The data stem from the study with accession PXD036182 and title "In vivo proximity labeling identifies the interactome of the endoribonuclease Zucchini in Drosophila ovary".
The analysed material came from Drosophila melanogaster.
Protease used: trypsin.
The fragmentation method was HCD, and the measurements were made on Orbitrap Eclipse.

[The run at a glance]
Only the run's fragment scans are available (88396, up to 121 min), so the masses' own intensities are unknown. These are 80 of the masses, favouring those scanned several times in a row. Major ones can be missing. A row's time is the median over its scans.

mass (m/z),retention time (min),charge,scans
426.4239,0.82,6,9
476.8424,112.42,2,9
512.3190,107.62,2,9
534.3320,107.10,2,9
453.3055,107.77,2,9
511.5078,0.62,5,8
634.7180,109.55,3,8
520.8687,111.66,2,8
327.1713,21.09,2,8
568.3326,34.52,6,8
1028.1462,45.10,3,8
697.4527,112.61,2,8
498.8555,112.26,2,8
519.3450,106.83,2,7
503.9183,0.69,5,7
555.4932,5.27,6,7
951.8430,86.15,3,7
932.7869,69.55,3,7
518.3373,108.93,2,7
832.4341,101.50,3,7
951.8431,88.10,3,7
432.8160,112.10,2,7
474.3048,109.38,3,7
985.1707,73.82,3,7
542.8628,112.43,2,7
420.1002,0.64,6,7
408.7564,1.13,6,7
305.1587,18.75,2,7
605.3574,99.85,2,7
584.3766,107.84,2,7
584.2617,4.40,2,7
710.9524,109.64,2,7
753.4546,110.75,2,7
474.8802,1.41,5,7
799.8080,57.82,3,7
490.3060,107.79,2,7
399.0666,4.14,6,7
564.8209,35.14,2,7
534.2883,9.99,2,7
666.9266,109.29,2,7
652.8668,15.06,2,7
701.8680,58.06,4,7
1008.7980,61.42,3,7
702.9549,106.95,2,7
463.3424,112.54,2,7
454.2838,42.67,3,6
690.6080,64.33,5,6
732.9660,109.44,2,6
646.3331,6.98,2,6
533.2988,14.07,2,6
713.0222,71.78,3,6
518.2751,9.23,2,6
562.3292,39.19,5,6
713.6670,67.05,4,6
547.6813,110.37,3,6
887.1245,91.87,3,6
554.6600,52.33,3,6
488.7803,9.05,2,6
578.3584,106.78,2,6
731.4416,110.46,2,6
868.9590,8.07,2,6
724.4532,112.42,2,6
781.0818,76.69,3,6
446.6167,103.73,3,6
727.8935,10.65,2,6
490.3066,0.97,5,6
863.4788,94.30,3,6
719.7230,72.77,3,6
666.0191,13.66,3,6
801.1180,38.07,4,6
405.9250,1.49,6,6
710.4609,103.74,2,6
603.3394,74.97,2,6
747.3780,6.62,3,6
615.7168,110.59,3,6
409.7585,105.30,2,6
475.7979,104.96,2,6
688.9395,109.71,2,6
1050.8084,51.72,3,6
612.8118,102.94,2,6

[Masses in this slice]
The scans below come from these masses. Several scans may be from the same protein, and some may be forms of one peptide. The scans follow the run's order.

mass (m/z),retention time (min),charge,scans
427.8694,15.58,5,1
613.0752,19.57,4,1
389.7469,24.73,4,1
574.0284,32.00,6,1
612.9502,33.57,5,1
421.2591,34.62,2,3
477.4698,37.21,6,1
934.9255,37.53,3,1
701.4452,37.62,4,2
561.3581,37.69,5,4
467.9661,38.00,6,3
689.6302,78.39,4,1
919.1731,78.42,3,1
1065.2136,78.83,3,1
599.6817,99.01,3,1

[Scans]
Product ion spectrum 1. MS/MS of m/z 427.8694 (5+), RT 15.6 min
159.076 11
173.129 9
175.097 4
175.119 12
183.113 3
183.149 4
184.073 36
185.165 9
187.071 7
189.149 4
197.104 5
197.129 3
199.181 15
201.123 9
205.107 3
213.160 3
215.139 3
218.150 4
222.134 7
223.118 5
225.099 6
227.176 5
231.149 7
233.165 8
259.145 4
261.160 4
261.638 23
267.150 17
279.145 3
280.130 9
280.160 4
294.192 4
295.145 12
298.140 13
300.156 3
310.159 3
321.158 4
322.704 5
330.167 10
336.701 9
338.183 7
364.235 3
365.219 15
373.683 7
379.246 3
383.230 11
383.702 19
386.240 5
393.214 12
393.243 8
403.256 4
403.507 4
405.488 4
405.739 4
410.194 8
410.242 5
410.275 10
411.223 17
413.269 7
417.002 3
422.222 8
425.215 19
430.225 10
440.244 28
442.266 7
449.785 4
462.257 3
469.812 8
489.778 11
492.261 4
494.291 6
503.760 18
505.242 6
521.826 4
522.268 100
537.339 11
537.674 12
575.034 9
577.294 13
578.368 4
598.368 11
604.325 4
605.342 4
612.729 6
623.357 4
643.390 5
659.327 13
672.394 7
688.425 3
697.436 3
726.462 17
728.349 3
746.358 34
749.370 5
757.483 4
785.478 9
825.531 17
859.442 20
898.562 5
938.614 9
Putative peptide: GEILIHRPAPIIVKRPPTK
Confidence: probable, 90%
From: Chorion protein S38 (Cp38, P07183)
Peak assignments:
726.462 y_6
825.531 y_7
537.674 y_14^3 M+1
537.339 y_14^3
159.076 a_2
598.368 y_5
938.614 y_8
575.034 y_15^3
469.812 y_8^2
187.071 b_2
413.269 y_7^2
442.266 y_4
612.729 y_16^3
494.291 b_9^2
410.242 b_7^2
300.156 b_3

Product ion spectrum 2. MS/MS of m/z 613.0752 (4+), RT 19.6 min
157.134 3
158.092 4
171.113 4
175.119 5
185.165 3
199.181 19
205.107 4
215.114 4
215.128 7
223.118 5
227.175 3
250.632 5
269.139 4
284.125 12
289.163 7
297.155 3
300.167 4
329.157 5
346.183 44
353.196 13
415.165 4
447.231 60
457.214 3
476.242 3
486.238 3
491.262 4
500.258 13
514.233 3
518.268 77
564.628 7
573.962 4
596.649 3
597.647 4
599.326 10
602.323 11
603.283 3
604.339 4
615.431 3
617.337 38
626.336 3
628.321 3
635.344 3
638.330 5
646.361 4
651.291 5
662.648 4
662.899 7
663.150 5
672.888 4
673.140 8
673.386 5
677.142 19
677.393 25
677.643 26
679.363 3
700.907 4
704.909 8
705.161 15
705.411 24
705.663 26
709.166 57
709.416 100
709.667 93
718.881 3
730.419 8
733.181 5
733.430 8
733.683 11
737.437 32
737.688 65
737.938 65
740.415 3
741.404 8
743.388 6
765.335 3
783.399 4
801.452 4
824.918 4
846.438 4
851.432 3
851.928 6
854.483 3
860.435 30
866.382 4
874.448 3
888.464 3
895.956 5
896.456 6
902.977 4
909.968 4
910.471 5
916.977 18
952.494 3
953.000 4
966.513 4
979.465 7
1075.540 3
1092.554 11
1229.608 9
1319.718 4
Putative peptide: GPEMVHNTLLHKQYAIVATGGGR
Confidence: confident, 99%
From: Large ribosomal subunit protein uL16m (mRpL16, O46082)
Peak assignments:
518.268 y_6
447.231 y_5
346.183 y_4
617.337 y_7
860.435 b_15^2
916.977 b_16^2
500.258 y_6-H2O
284.125 b_3
602.323 y_12-NH3^2
1092.554 b_10
599.326 y_7-H2O
1229.608 b_11
730.419 y_8
979.465 b_9
289.163 y_3
743.388 b_13^2
851.928 b_15-NH3^2
651.291 b_6
329.157 y_4-NH3
175.119 y_1
250.632 y_6-H2O^2
300.167 y_7-H2O^2
824.918 b_14^2
801.452 y_9
573.962 b_15^3
415.165 b_4
966.513 b_17^2
866.382 b_8
215.114 y_2-NH3
158.092 y_1-NH3
491.262 int KQYA
514.233 b_5
765.335 b_7
457.214 int PEMV
851.432 b_15-H2O^2
486.238 a_5

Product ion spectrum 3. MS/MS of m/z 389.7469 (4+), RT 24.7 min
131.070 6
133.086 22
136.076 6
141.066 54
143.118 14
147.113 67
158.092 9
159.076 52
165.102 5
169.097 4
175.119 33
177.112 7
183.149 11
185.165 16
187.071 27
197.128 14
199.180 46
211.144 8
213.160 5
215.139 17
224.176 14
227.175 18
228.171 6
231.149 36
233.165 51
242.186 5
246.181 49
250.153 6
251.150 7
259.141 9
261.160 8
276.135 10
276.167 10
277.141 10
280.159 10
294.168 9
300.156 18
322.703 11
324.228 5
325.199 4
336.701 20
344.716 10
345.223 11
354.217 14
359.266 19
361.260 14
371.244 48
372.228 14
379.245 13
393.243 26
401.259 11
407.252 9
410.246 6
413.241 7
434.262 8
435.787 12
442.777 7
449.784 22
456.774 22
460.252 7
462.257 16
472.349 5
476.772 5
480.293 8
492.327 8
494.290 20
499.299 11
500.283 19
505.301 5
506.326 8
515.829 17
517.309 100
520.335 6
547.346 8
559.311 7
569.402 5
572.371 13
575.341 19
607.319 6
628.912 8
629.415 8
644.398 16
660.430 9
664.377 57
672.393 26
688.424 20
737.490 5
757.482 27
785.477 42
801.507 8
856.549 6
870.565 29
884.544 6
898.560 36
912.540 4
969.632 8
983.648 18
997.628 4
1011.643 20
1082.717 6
Compared with scan 1, this peptide measures about 579.35 Da lighter. Recurring here: scan 1's b_2, b_3, b_7^2 and b_9^2. Shifted by that mass: scan 1's y_6 to 147.113 (y_1 here), y_7 to 246.181 (y_2 here), y_8 to 359.266 (y_3 here).
Putative peptide: GEILIHRPAPIIVK
Confidence: confident, 99%
From: Chorion protein S38 (Cp38, P07183)
Peak assignments:
147.113 y_1
159.076 a_2
246.181 y_2
187.071 b_2
494.290 b_9^2
359.266 y_3
300.156 b_3
515.829 y_9^2
572.371 y_10^2
629.415 y_11^2 M+1
628.912 y_11^2
413.241 b_4
410.246 b_7^2
228.171 y_2-H2O
737.490 y_7
569.402 y_5
472.349 y_4

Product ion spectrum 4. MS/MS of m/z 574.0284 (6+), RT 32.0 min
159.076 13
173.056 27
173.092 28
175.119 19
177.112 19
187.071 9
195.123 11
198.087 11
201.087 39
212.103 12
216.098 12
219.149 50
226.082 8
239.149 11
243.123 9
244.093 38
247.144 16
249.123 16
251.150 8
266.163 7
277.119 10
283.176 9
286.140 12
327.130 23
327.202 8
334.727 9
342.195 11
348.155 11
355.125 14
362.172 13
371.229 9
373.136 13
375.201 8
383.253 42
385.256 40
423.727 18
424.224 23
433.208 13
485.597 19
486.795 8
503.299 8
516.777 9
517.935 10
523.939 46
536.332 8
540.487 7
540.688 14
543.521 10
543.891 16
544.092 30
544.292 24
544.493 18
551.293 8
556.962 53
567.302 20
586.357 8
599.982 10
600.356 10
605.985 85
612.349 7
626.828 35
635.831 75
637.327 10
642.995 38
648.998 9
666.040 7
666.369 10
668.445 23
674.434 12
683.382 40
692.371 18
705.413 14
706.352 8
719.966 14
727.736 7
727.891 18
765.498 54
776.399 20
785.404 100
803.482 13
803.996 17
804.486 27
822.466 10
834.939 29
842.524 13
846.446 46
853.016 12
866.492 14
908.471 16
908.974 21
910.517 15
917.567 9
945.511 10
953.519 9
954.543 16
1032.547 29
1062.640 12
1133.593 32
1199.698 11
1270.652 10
Putative peptide: none found

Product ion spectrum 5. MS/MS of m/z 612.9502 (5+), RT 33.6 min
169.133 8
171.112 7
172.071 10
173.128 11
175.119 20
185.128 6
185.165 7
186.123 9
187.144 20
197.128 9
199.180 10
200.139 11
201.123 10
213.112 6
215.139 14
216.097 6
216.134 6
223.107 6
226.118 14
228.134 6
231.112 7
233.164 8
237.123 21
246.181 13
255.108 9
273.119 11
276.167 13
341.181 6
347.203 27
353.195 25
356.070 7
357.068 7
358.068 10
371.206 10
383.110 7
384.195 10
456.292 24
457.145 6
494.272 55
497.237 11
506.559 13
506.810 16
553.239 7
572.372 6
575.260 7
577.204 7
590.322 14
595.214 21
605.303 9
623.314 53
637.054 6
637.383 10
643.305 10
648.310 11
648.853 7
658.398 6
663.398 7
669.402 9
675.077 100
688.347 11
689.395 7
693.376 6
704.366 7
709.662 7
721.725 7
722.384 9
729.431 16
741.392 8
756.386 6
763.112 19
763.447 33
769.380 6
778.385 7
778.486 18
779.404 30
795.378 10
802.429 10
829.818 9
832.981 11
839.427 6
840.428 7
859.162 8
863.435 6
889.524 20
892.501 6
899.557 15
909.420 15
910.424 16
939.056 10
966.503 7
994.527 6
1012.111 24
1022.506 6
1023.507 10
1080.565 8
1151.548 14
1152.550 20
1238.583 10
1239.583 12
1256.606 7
Putative peptide: GNTLTSSITYPQNKGEILIHRPAPIIVK
Confidence: probable, 90%
From: Chorion protein S38 (Cp38, P07183)
Peak assignments:
675.077 y_18^3
763.447 y_20^3 M+1
1012.111 y_18^2
763.112 y_20^3
778.486 y_14^2
729.431 y_19^3
899.557 y_16^2
246.181 y_2
273.119 b_3
172.071 b_2
371.206 int QNK
643.305 b_7-H2O
255.108 b_3-H2O
829.818 y_22^3
572.372 y_10^2
756.386 b_8-H2O

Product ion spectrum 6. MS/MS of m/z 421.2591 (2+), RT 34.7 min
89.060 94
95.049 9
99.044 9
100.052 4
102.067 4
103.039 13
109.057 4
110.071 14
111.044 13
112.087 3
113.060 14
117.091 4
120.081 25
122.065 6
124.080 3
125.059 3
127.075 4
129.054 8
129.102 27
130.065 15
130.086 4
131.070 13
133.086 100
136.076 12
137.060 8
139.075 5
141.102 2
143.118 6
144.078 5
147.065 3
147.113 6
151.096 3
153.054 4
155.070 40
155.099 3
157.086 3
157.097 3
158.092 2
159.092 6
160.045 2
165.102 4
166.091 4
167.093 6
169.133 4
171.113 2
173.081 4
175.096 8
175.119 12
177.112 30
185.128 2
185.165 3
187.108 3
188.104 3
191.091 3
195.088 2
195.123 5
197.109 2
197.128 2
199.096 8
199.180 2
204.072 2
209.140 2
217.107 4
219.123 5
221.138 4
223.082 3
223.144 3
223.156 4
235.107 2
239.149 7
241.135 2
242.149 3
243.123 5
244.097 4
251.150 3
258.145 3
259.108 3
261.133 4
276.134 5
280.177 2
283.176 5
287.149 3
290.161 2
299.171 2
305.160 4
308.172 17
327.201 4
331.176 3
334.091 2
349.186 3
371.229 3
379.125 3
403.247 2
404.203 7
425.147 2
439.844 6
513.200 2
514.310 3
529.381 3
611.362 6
Putative peptide: none found

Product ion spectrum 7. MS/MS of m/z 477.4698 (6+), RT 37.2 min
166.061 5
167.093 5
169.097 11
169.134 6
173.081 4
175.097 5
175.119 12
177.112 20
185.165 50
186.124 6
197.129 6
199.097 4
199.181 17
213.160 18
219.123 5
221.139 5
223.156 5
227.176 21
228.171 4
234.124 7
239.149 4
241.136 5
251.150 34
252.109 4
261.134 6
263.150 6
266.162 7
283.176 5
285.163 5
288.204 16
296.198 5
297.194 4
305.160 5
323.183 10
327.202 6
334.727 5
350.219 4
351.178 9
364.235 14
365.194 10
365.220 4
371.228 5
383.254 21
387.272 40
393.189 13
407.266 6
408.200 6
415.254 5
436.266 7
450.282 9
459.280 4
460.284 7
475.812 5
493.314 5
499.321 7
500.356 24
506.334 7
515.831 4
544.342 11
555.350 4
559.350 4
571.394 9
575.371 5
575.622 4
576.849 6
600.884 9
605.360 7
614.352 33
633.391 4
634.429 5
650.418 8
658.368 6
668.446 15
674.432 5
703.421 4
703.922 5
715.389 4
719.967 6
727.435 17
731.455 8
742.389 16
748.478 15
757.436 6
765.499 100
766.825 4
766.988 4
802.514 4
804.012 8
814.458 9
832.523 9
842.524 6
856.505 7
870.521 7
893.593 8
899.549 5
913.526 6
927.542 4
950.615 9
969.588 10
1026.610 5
Putative peptide: VLVNHPPLVVKPAPVVLHK(cam)PPAIVLR
Confidence: possible, 60%
Also possible: VLVNHPPLVVKPAPVVLH(cam)KPPAIVLR (unlikely, 15%)
The doubt is over which residue is modified.
From: Chorion protein S38 (Cp38, P07183), if the peptide is right
Peak assignments, assuming the first:
765.499 y_7
185.165 a_2
387.272 y_3
251.150 int LH
500.356 y_4
383.254 y_7^2
213.160 b_2
288.204 y_2
668.446 y_6
748.478 y_13^2
175.119 y_1
169.097 int PA
544.342 y_9^2
969.588 b_9
323.183 int HK(cam)
600.884 y_10^2
950.615 y_8
832.523 y_15^2
351.178 int VNH
571.394 y_5
731.455 b_14^2
650.418 y_11^2
870.521 b_8
506.334 int PPLVV
499.321 y_13^3
436.266 int LHK(cam)
407.266 int PPLV
327.202 int LVN
757.436 b_7
169.134 int PV-CO
842.524 a_8
197.129 int PV
223.156 int LH-CO
283.176 int K(cam)P
634.429 int PPLVVK
475.812 y_8^2
334.727 y_6^2
296.198 int PVV
297.194 int KPA
252.109 int NH
350.219 int VLH
555.350 y_15^3
228.171 int VK
365.220 int PAPV

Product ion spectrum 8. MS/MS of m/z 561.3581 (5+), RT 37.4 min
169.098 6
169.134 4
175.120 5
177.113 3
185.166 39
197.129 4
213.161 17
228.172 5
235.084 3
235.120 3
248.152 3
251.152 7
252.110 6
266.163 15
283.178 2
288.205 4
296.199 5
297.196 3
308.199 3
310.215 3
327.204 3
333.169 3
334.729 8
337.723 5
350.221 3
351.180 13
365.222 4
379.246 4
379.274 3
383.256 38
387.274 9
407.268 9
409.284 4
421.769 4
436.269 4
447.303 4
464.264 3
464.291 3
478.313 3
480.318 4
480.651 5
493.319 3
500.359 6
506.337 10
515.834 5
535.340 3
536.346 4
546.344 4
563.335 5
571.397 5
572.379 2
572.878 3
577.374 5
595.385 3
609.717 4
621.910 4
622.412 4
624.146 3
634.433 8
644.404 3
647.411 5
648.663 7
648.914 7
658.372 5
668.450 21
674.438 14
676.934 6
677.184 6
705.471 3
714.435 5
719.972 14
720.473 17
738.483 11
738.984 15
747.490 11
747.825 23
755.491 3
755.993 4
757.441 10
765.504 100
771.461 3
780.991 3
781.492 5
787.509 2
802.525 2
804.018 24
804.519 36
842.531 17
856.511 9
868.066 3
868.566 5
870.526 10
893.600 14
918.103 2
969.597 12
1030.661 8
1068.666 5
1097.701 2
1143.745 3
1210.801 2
Putative peptide: VLVNHPPLVVKPAPVVLHKPPAIVLR
Confidence: confident, 99%
From: Chorion protein S38 (Cp38, P07183)
Peak assignments:
765.504 y_7
185.166 a_2
383.256 y_7^2
804.519 y_15^2 M+1
804.018 y_15^2
747.825 y_21^3 M+1
668.450 y_6
720.473 y_13^2 M+1
213.161 b_2
842.531 a_8
266.163 int HK
893.600 y_8
674.438 int PVVLHK
719.972 y_13^2
351.180 int VNH
969.597 b_9
747.490 y_21^3
757.441 b_7
506.337 int PPLVV
870.526 b_8
407.268 int PPLV
387.274 y_3
1030.661 y_9
334.729 y_6^2
634.433 int PPLVVK
251.152 int LH
500.359 y_4
169.098 int PA
252.110 int NH
296.199 int PVV
228.172 int VK
571.397 y_5
175.120 y_1
577.374 int PAPVVL
868.566 y_16^2 M+1
781.492 b_15^2 M+1
480.651 y_13^3 M+1
563.335 b_5
647.411 b_12^2
515.834 y_9^2
1068.666 b_10
197.129 int PV
365.222 int PAPV
480.318 y_13^3
622.412 y_11^2 M+1
546.344 int PVVLH
379.246 int LHK
169.134 int PV-CO
755.993 y_14^2 M+1
447.303 y_8^2
288.205 y_2
621.910 y_11^2
409.284 int PLVV
536.346 y_15^3
535.340 a_5
780.991 b_15^2
308.199 int PPL
327.204 int LVN
235.120 int HP
464.291 int PAPVV
464.264 int LVNH
868.066 y_16^2
1143.745 y_10
572.878 y_10^2 M+1
755.491 y_14^2
350.221 int VLH
310.215 int PLV
297.196 int KPA
572.379 y_10^2

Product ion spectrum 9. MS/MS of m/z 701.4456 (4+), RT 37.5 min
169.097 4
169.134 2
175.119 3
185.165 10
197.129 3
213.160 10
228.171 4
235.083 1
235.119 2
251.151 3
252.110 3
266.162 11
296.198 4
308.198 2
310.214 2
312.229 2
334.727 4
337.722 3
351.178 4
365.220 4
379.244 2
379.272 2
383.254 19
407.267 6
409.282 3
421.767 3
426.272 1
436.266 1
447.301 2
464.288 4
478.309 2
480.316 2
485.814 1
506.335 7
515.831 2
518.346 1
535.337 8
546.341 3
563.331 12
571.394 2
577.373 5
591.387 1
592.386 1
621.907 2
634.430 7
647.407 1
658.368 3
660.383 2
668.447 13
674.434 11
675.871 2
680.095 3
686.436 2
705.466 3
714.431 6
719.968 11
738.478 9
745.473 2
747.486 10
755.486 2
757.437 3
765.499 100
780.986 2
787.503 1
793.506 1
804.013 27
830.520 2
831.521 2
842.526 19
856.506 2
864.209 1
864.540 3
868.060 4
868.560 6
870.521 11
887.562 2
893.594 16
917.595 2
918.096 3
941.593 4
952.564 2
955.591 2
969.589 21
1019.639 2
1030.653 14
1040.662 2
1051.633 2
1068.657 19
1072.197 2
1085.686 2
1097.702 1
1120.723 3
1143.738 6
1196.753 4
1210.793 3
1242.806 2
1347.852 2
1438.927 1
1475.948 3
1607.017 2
The same neutral mass as scan 8, at another charge and at about the same time. Shared peaks include scan 8's y_10, y_11^2, y_13^2, y_13^3, y_14^2, y_15^2, y_16^2 and y_21^3.
Putative peptide: VLVNHPPLVVKPAPVVLHKPPAIVLR
Confidence: confident, 99%
From: Chorion protein S38 (Cp38, P07183)
Peak assignments:
765.499 y_7
804.013 y_15^2
969.589 b_9
1068.657 b_10
842.526 a_8
383.254 y_7^2
893.594 y_8
1030.653 y_9
668.447 y_6
563.331 b_5
870.521 b_8
674.434 int PVVLHK
719.968 y_13^2
266.162 int HK
213.160 b_2
185.165 a_2
747.486 y_21^3
535.337 a_5
506.335 int PPLVV
634.430 int PPLVVK
1143.738 y_10
407.267 int PPLV
868.560 y_16^2 M+1
577.373 int PAPVVL
1196.753 b_11
868.060 y_16^2
941.593 a_9
228.171 int VK
334.727 y_6^2
296.198 int PVV
464.288 int PAPVV
351.178 int VNH
169.097 int PA
365.220 int PAPV
757.437 b_7
546.341 int PVVLH
252.110 int NH
680.095 b_19^3
409.282 int PLVV
918.096 y_17^2 M+1
251.151 int LH
197.129 int PV
1120.723 y_21^2
175.119 y_1
864.540 y_24^3 M+1
379.244 int LHK
571.394 y_5
755.486 y_14^2
660.383 b_6
1040.662 a_10
917.595 y_17^2
169.134 int PV-CO
1242.806 y_11
1607.017 y_15
308.198 int PPL
515.831 y_9^2
235.119 int HP
1019.639 b_19^2
780.986 b_15^2
310.214 int PLV
447.301 y_8^2
621.907 y_11^2
952.564 b_9-NH3
1051.633 b_10-NH3
1072.197 y_20^2
312.229 b_3
480.316 y_13^3
955.591 b_18^2
830.520 b_16^2
647.407 b_12^2
426.272 b_4
1438.927 y_13
864.209 y_24^3
591.387 int PPAIVL

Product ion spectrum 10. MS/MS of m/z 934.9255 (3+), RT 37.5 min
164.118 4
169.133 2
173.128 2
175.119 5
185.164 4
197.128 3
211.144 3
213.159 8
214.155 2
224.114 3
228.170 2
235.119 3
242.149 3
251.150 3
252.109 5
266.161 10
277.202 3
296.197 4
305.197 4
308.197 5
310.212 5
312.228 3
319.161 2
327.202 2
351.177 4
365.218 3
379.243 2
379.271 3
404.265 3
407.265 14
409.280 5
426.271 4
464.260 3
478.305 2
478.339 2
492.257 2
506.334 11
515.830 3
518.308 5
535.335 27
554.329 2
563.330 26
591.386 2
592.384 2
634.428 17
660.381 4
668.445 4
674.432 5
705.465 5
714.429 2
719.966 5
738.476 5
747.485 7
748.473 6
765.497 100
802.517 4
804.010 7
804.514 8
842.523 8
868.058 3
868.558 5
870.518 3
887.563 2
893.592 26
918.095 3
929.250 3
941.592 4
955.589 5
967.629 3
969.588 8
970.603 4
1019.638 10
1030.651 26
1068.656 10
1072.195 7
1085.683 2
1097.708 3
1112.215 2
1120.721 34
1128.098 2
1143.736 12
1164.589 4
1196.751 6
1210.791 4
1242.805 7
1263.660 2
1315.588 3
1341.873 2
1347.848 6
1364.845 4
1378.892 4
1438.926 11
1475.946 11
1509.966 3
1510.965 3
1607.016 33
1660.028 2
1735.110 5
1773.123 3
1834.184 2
The same neutral mass as scan 8, at another charge and at about the same time. The peaks in common include scan 8's y_7, y_8, y_9, y_9^2, y_10, y_13^2, y_15^2 and y_16^2.
Putative peptide: VLVNHPPLVVKPAPVVLHKPPAIVLR
Confidence: confident, 99%
From: Chorion protein S38 (Cp38, P07183)
Peak assignments:
765.497 y_7
1120.721 y_21^2
1607.016 y_15
535.335 a_5
563.330 b_5
1030.651 y_9
893.592 y_8
634.428 int PPLVVK
407.265 int PPLV
1143.736 y_10
1438.926 y_13
506.334 int PPLVV
1019.638 b_19^2
266.161 int HK
1068.656 b_10
969.588 b_9
804.514 y_15^2 M+1
213.159 b_2
842.523 a_8
1072.195 y_20^2
804.010 y_15^2
1242.805 y_11
1196.751 b_11
748.473 y_7-NH3
674.432 int PVVLHK
310.212 int PLV
719.966 y_13^2
308.197 int PPL
175.119 y_1
1735.110 y_16
955.589 b_18^2
409.280 int PLVV
868.558 y_16^2 M+1
252.109 int NH
185.164 a_2
1364.845 b_13
426.271 b_4
941.592 a_9
296.197 int PVV
668.445 y_6
660.381 b_6
351.177 int VNH
870.518 b_8
929.250 precursor-NH3^3
868.058 y_16^2
1773.123 b_17
224.114 int NH-CO
211.144 int PL
464.260 int LVNH
312.228 b_3
515.830 y_9^2
235.119 int HP
1510.965 y_14 M+1
197.128 int PV
251.150 int LH
1509.966 y_14
365.218 int PAPV
1834.184 y_17
1660.028 b_16
169.133 int PV-CO
1112.215 y_21-NH3^2
327.202 int LVN
379.243 int LHK
478.305 int PPAIV
591.386 int PPAIVL
1341.873 y_12
228.170 int VK

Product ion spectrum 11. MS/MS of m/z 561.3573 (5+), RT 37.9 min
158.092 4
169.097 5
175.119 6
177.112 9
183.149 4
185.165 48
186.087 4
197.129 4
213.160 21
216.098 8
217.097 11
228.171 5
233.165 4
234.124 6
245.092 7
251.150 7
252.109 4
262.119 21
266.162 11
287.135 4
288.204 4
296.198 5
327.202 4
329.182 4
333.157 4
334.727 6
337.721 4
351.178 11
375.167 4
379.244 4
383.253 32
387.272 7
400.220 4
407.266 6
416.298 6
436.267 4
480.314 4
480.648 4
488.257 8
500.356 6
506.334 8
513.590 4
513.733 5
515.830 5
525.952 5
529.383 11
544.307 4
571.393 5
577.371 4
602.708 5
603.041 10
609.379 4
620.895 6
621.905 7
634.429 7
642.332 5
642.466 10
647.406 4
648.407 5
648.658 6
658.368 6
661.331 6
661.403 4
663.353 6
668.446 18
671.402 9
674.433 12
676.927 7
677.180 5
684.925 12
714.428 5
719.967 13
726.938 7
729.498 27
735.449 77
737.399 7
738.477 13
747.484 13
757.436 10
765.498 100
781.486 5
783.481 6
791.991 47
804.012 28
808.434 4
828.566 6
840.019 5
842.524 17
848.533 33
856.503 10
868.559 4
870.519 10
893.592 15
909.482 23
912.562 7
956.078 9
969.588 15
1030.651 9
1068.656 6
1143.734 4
The same neutral mass as scan 9, at another charge and at about the same time. Shared peaks include scan 9's y_9, y_9^2, y_10, y_11^2, y_13^2, y_13^3, y_15^2 and y_21^3.
Putative peptide: VLVNHPPLVVKPAPVVLHKPPAIVLR
Confidence: confident, 99%
From: Chorion protein S38 (Cp38, P07183)
Peak assignments:
765.498 y_7
185.165 a_2
383.253 y_7^2
804.012 y_15^2
213.160 b_2
668.446 y_6
842.524 a_8
969.588 b_9
893.592 y_8
747.484 y_21^3
719.967 y_13^2
674.433 int PVVLHK
351.178 int VNH
757.436 b_7
870.519 b_8
1030.651 y_9
506.334 int PPLVV
634.429 int PPLVVK
387.272 y_3
621.905 y_11^2
407.266 int PPLV
175.119 y_1
334.727 y_6^2
1068.656 b_10
500.356 y_4
515.830 y_9^2
571.393 y_5
296.198 int PVV
647.406 b_12^2
158.092 y_1-NH3
1143.734 y_10
577.371 int PAPVVL
327.202 int LVN
480.648 y_13^3 M+1
288.204 y_2
379.244 int LHK
480.314 y_13^3
Likely co-fragmented peptide: FNASQLITQRQQVSLLIRK/4 at m/z 561.58, with b_2 262.119, b_3 333.157, y_3 416.298, y_4 529.383, y_5 642.466, b_6 661.331, y_6 729.498, y_7 828.566

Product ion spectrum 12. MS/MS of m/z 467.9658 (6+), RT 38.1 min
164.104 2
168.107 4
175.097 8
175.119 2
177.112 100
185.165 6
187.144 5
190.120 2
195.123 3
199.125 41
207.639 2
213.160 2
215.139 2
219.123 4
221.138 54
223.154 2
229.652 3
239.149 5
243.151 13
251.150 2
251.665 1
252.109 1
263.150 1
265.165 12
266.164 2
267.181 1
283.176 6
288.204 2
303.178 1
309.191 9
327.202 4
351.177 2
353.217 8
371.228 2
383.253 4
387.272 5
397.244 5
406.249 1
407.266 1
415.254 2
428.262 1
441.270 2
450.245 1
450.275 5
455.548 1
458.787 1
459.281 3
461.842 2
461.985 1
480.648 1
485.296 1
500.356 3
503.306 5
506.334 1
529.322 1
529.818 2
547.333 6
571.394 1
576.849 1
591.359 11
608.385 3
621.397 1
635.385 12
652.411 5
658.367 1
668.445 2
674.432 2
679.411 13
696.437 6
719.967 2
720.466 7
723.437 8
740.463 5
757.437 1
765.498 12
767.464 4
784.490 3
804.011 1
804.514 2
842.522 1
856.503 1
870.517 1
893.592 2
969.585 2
The same neutral mass as scan 11, at another charge and at about the same time. Shared peaks include that scan's y_4, y_5, y_6, y_7, y_7^2, y_8, y_13^2 and y_15^2.
Putative peptide: VLVNHPPLVVKPAPVVLHKPPAIVLR
Confidence: probable, 90%
From: Chorion protein S38 (Cp38, P07183)
Peak assignments:
765.498 y_7
185.165 a_2
387.272 y_3
383.253 y_7^2
500.356 y_4
668.445 y_6
288.204 y_2
213.160 b_2
893.592 y_8
719.967 y_13^2
969.585 b_9
804.514 y_15^2 M+1
175.119 y_1
870.517 b_8
485.296 b_9^2
842.522 a_8
757.437 b_7
804.011 y_15^2
571.394 y_5

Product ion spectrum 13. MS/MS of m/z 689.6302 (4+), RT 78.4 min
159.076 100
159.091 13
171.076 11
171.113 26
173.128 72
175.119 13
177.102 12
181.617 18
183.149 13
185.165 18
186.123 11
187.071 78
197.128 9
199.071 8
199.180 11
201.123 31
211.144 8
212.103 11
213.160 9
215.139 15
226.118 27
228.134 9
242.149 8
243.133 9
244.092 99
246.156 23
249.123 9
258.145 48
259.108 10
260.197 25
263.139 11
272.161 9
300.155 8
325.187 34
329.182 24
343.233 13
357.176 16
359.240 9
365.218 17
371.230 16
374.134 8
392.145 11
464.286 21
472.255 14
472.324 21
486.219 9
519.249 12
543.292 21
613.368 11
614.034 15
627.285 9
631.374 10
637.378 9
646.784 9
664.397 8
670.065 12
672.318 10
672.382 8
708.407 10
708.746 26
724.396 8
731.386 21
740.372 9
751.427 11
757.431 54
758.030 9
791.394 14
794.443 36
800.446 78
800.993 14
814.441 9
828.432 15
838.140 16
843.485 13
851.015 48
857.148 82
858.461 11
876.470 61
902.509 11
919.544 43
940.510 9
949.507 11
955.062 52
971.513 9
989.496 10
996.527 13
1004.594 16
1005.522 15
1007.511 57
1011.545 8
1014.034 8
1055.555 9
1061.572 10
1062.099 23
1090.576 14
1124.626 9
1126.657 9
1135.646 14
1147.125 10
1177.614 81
Putative peptide: DAGLEFDVAHTSVLTRAQVTLASILK
Confidence: probable, 90%
From: Phosphoglycerate mutase (Pgam1, Q9VAN7)
Peak assignments:
159.076 a_2
244.092 b_3
857.148 y_24^3
187.071 b_2
800.446 y_22^3
757.431 y_21^3
955.062 y_18^2
851.015 y_16^2
919.544 y_17^2
260.197 y_2
329.182 a_4
1004.594 y_19^2
838.140 y_23^3
357.176 b_4
1135.646 y_21^2
670.065 y_19^3
613.368 y_17^3
392.145 int EFD
708.407 y_20^3
272.161 int LAS
486.219 b_5
242.149 int AGL
374.134 int EFD-H2O
300.155 int GLE

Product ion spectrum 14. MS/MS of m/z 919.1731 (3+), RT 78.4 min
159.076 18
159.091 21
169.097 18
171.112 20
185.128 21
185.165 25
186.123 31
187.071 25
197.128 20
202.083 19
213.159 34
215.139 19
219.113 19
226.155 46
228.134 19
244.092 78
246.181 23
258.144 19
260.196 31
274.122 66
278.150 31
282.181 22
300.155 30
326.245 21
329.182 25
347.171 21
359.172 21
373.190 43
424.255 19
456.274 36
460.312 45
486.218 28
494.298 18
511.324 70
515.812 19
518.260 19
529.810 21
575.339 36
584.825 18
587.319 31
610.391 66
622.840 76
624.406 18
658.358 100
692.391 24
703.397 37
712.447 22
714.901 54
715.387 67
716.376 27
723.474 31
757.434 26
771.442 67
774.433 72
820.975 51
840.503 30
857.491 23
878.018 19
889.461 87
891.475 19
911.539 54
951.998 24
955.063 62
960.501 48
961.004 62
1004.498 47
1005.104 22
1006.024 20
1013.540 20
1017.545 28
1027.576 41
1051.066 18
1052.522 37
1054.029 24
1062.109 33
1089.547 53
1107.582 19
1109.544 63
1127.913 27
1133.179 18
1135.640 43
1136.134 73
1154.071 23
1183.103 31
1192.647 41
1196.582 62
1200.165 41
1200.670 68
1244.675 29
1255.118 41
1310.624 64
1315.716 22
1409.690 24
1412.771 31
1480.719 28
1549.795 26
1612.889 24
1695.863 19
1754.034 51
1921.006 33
Same neutral mass as scan 13, at another charge and at about the same time. Shared peaks include that scan's b_2, b_3, b_5, y_2, y_18^2 and y_21^2.
Putative peptide: DAGLEFDVAHTSVLTRAQVTLASILK
Confidence: probable, 90%
From: Phosphoglycerate mutase (Pgam1, Q9VAN7)
Peak assignments:
244.092 b_3
1136.134 y_21^2 M+1
1200.670 y_22^2 M+1
955.063 y_18^2
460.312 y_4
1135.640 y_21^2
1200.165 y_22^2
1062.109 y_20^2
260.196 y_2
1183.103 b_23-H2O^2
486.218 b_5
187.071 b_2
159.076 a_2

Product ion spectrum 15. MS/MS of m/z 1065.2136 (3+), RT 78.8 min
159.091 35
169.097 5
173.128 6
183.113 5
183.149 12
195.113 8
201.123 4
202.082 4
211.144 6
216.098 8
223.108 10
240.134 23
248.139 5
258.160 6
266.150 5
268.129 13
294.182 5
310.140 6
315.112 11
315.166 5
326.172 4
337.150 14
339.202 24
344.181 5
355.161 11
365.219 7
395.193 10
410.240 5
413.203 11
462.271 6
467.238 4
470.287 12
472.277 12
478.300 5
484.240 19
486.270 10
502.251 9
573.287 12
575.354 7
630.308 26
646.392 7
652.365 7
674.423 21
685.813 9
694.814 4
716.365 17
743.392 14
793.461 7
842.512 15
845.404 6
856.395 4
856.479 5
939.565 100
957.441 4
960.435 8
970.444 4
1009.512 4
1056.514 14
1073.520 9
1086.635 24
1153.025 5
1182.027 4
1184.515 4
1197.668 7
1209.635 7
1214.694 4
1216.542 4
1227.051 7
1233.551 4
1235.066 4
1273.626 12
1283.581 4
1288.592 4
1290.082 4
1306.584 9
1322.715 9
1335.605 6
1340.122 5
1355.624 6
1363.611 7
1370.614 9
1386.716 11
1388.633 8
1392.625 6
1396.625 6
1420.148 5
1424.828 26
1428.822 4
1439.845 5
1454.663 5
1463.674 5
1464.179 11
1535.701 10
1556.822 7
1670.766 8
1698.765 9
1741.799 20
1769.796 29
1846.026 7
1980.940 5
Putative peptide: YFRPYETVC(cam)ATFYAPIQFPPAPVLAFK
Confidence: confident, 99%
From: Pre-rRNA-processing protein TSR1 homolog (Tsr1, Q9VP47)
Peak assignments:
939.565 y_9
1769.796 b_14
1424.828 y_13
1086.635 y_10
339.202 int PIQ
674.423 y_6
1741.799 a_14
842.512 y_8
1056.514 b_8
470.287 y_9^2
1535.701 b_12
486.270 int PIQF
685.813 b_11-H2O^2
1698.765 b_13
1370.614 b_11-H2O
1388.633 b_11
1670.766 a_13
365.219 y_3
1197.668 y_11-NH3
575.354 int PPAPVL
462.271 int PPAPV
478.300 y_4
294.182 y_2
266.150 int PPA
410.240 int APIQ
183.113 y_3^2
1214.694 y_11
957.441 b_7
694.814 b_11^2
1216.542 b_9
856.395 b_6
467.238 b_3

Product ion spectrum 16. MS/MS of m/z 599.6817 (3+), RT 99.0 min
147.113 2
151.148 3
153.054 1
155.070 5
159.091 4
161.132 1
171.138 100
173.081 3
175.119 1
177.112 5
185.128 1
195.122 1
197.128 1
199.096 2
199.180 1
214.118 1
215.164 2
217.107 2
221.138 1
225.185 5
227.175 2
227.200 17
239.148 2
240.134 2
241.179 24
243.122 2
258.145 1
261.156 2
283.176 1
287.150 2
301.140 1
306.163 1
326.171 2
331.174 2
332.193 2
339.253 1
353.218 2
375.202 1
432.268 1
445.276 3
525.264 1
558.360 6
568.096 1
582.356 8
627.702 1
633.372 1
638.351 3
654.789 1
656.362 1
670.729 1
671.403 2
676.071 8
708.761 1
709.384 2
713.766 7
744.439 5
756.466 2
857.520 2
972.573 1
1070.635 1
Putative peptide: ETIAQLAVNLWLLANK
Confidence: probable, 90%
From: VPS35 endosomal protein sorting factor-like (CG8202, Q9VHM2)
Peak assignments:
558.360 y_5
744.439 y_6
159.091 imm. W
445.276 y_4
638.351 b_6-H2O
709.384 b_7-H2O
332.193 y_3
261.156 y_2
326.171 b_3-H2O
857.520 y_7
147.113 y_1
525.264 b_5-H2O
656.362 b_6
1070.635 y_9

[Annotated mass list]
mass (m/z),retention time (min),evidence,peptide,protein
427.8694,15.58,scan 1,GEILIHRPAPIIVKRPPTK,Cp38
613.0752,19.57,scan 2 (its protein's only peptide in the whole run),GPEMVHNTLLHKQYAIVATGGGR,mRpL16 (rests on one peptide)
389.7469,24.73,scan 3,GEILIHRPAPIIVK,Cp38
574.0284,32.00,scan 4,no label,-
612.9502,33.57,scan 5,GNTLTSSITYPQNKGEILIHRPAPIIVK,Cp38
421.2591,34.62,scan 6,no label,-
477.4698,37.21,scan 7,VLVNHPPLVVKPAPVVLHK(cam)PPAIVLR (uncertain),"Cp38, if the peptide is right"
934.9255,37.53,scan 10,VLVNHPPLVVKPAPVVLHKPPAIVLR,Cp38
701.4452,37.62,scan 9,VLVNHPPLVVKPAPVVLHKPPAIVLR,Cp38
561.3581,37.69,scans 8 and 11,VLVNHPPLVVKPAPVVLHKPPAIVLR,Cp38
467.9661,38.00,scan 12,VLVNHPPLVVKPAPVVLHKPPAIVLR,Cp38
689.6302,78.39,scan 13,DAGLEFDVAHTSVLTRAQVTLASILK,Pgam1
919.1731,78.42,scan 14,DAGLEFDVAHTSVLTRAQVTLASILK,Pgam1
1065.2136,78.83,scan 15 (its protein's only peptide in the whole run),YFRPYETVC(cam)ATFYAPIQFPPAPVLAFK,Tsr1 (rests on one peptide)
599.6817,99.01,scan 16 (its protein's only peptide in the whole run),ETIAQLAVNLWLLANK,CG8202 (rests on one peptide)

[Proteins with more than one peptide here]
- Scans 1, 3, 5, 8, 9, 10, 11 and 12: 4 peptides of Chorion protein S38 (Cp38, P07183). These scans cover residues 103-161 of its 306 residues. Scan 7 may belong here too.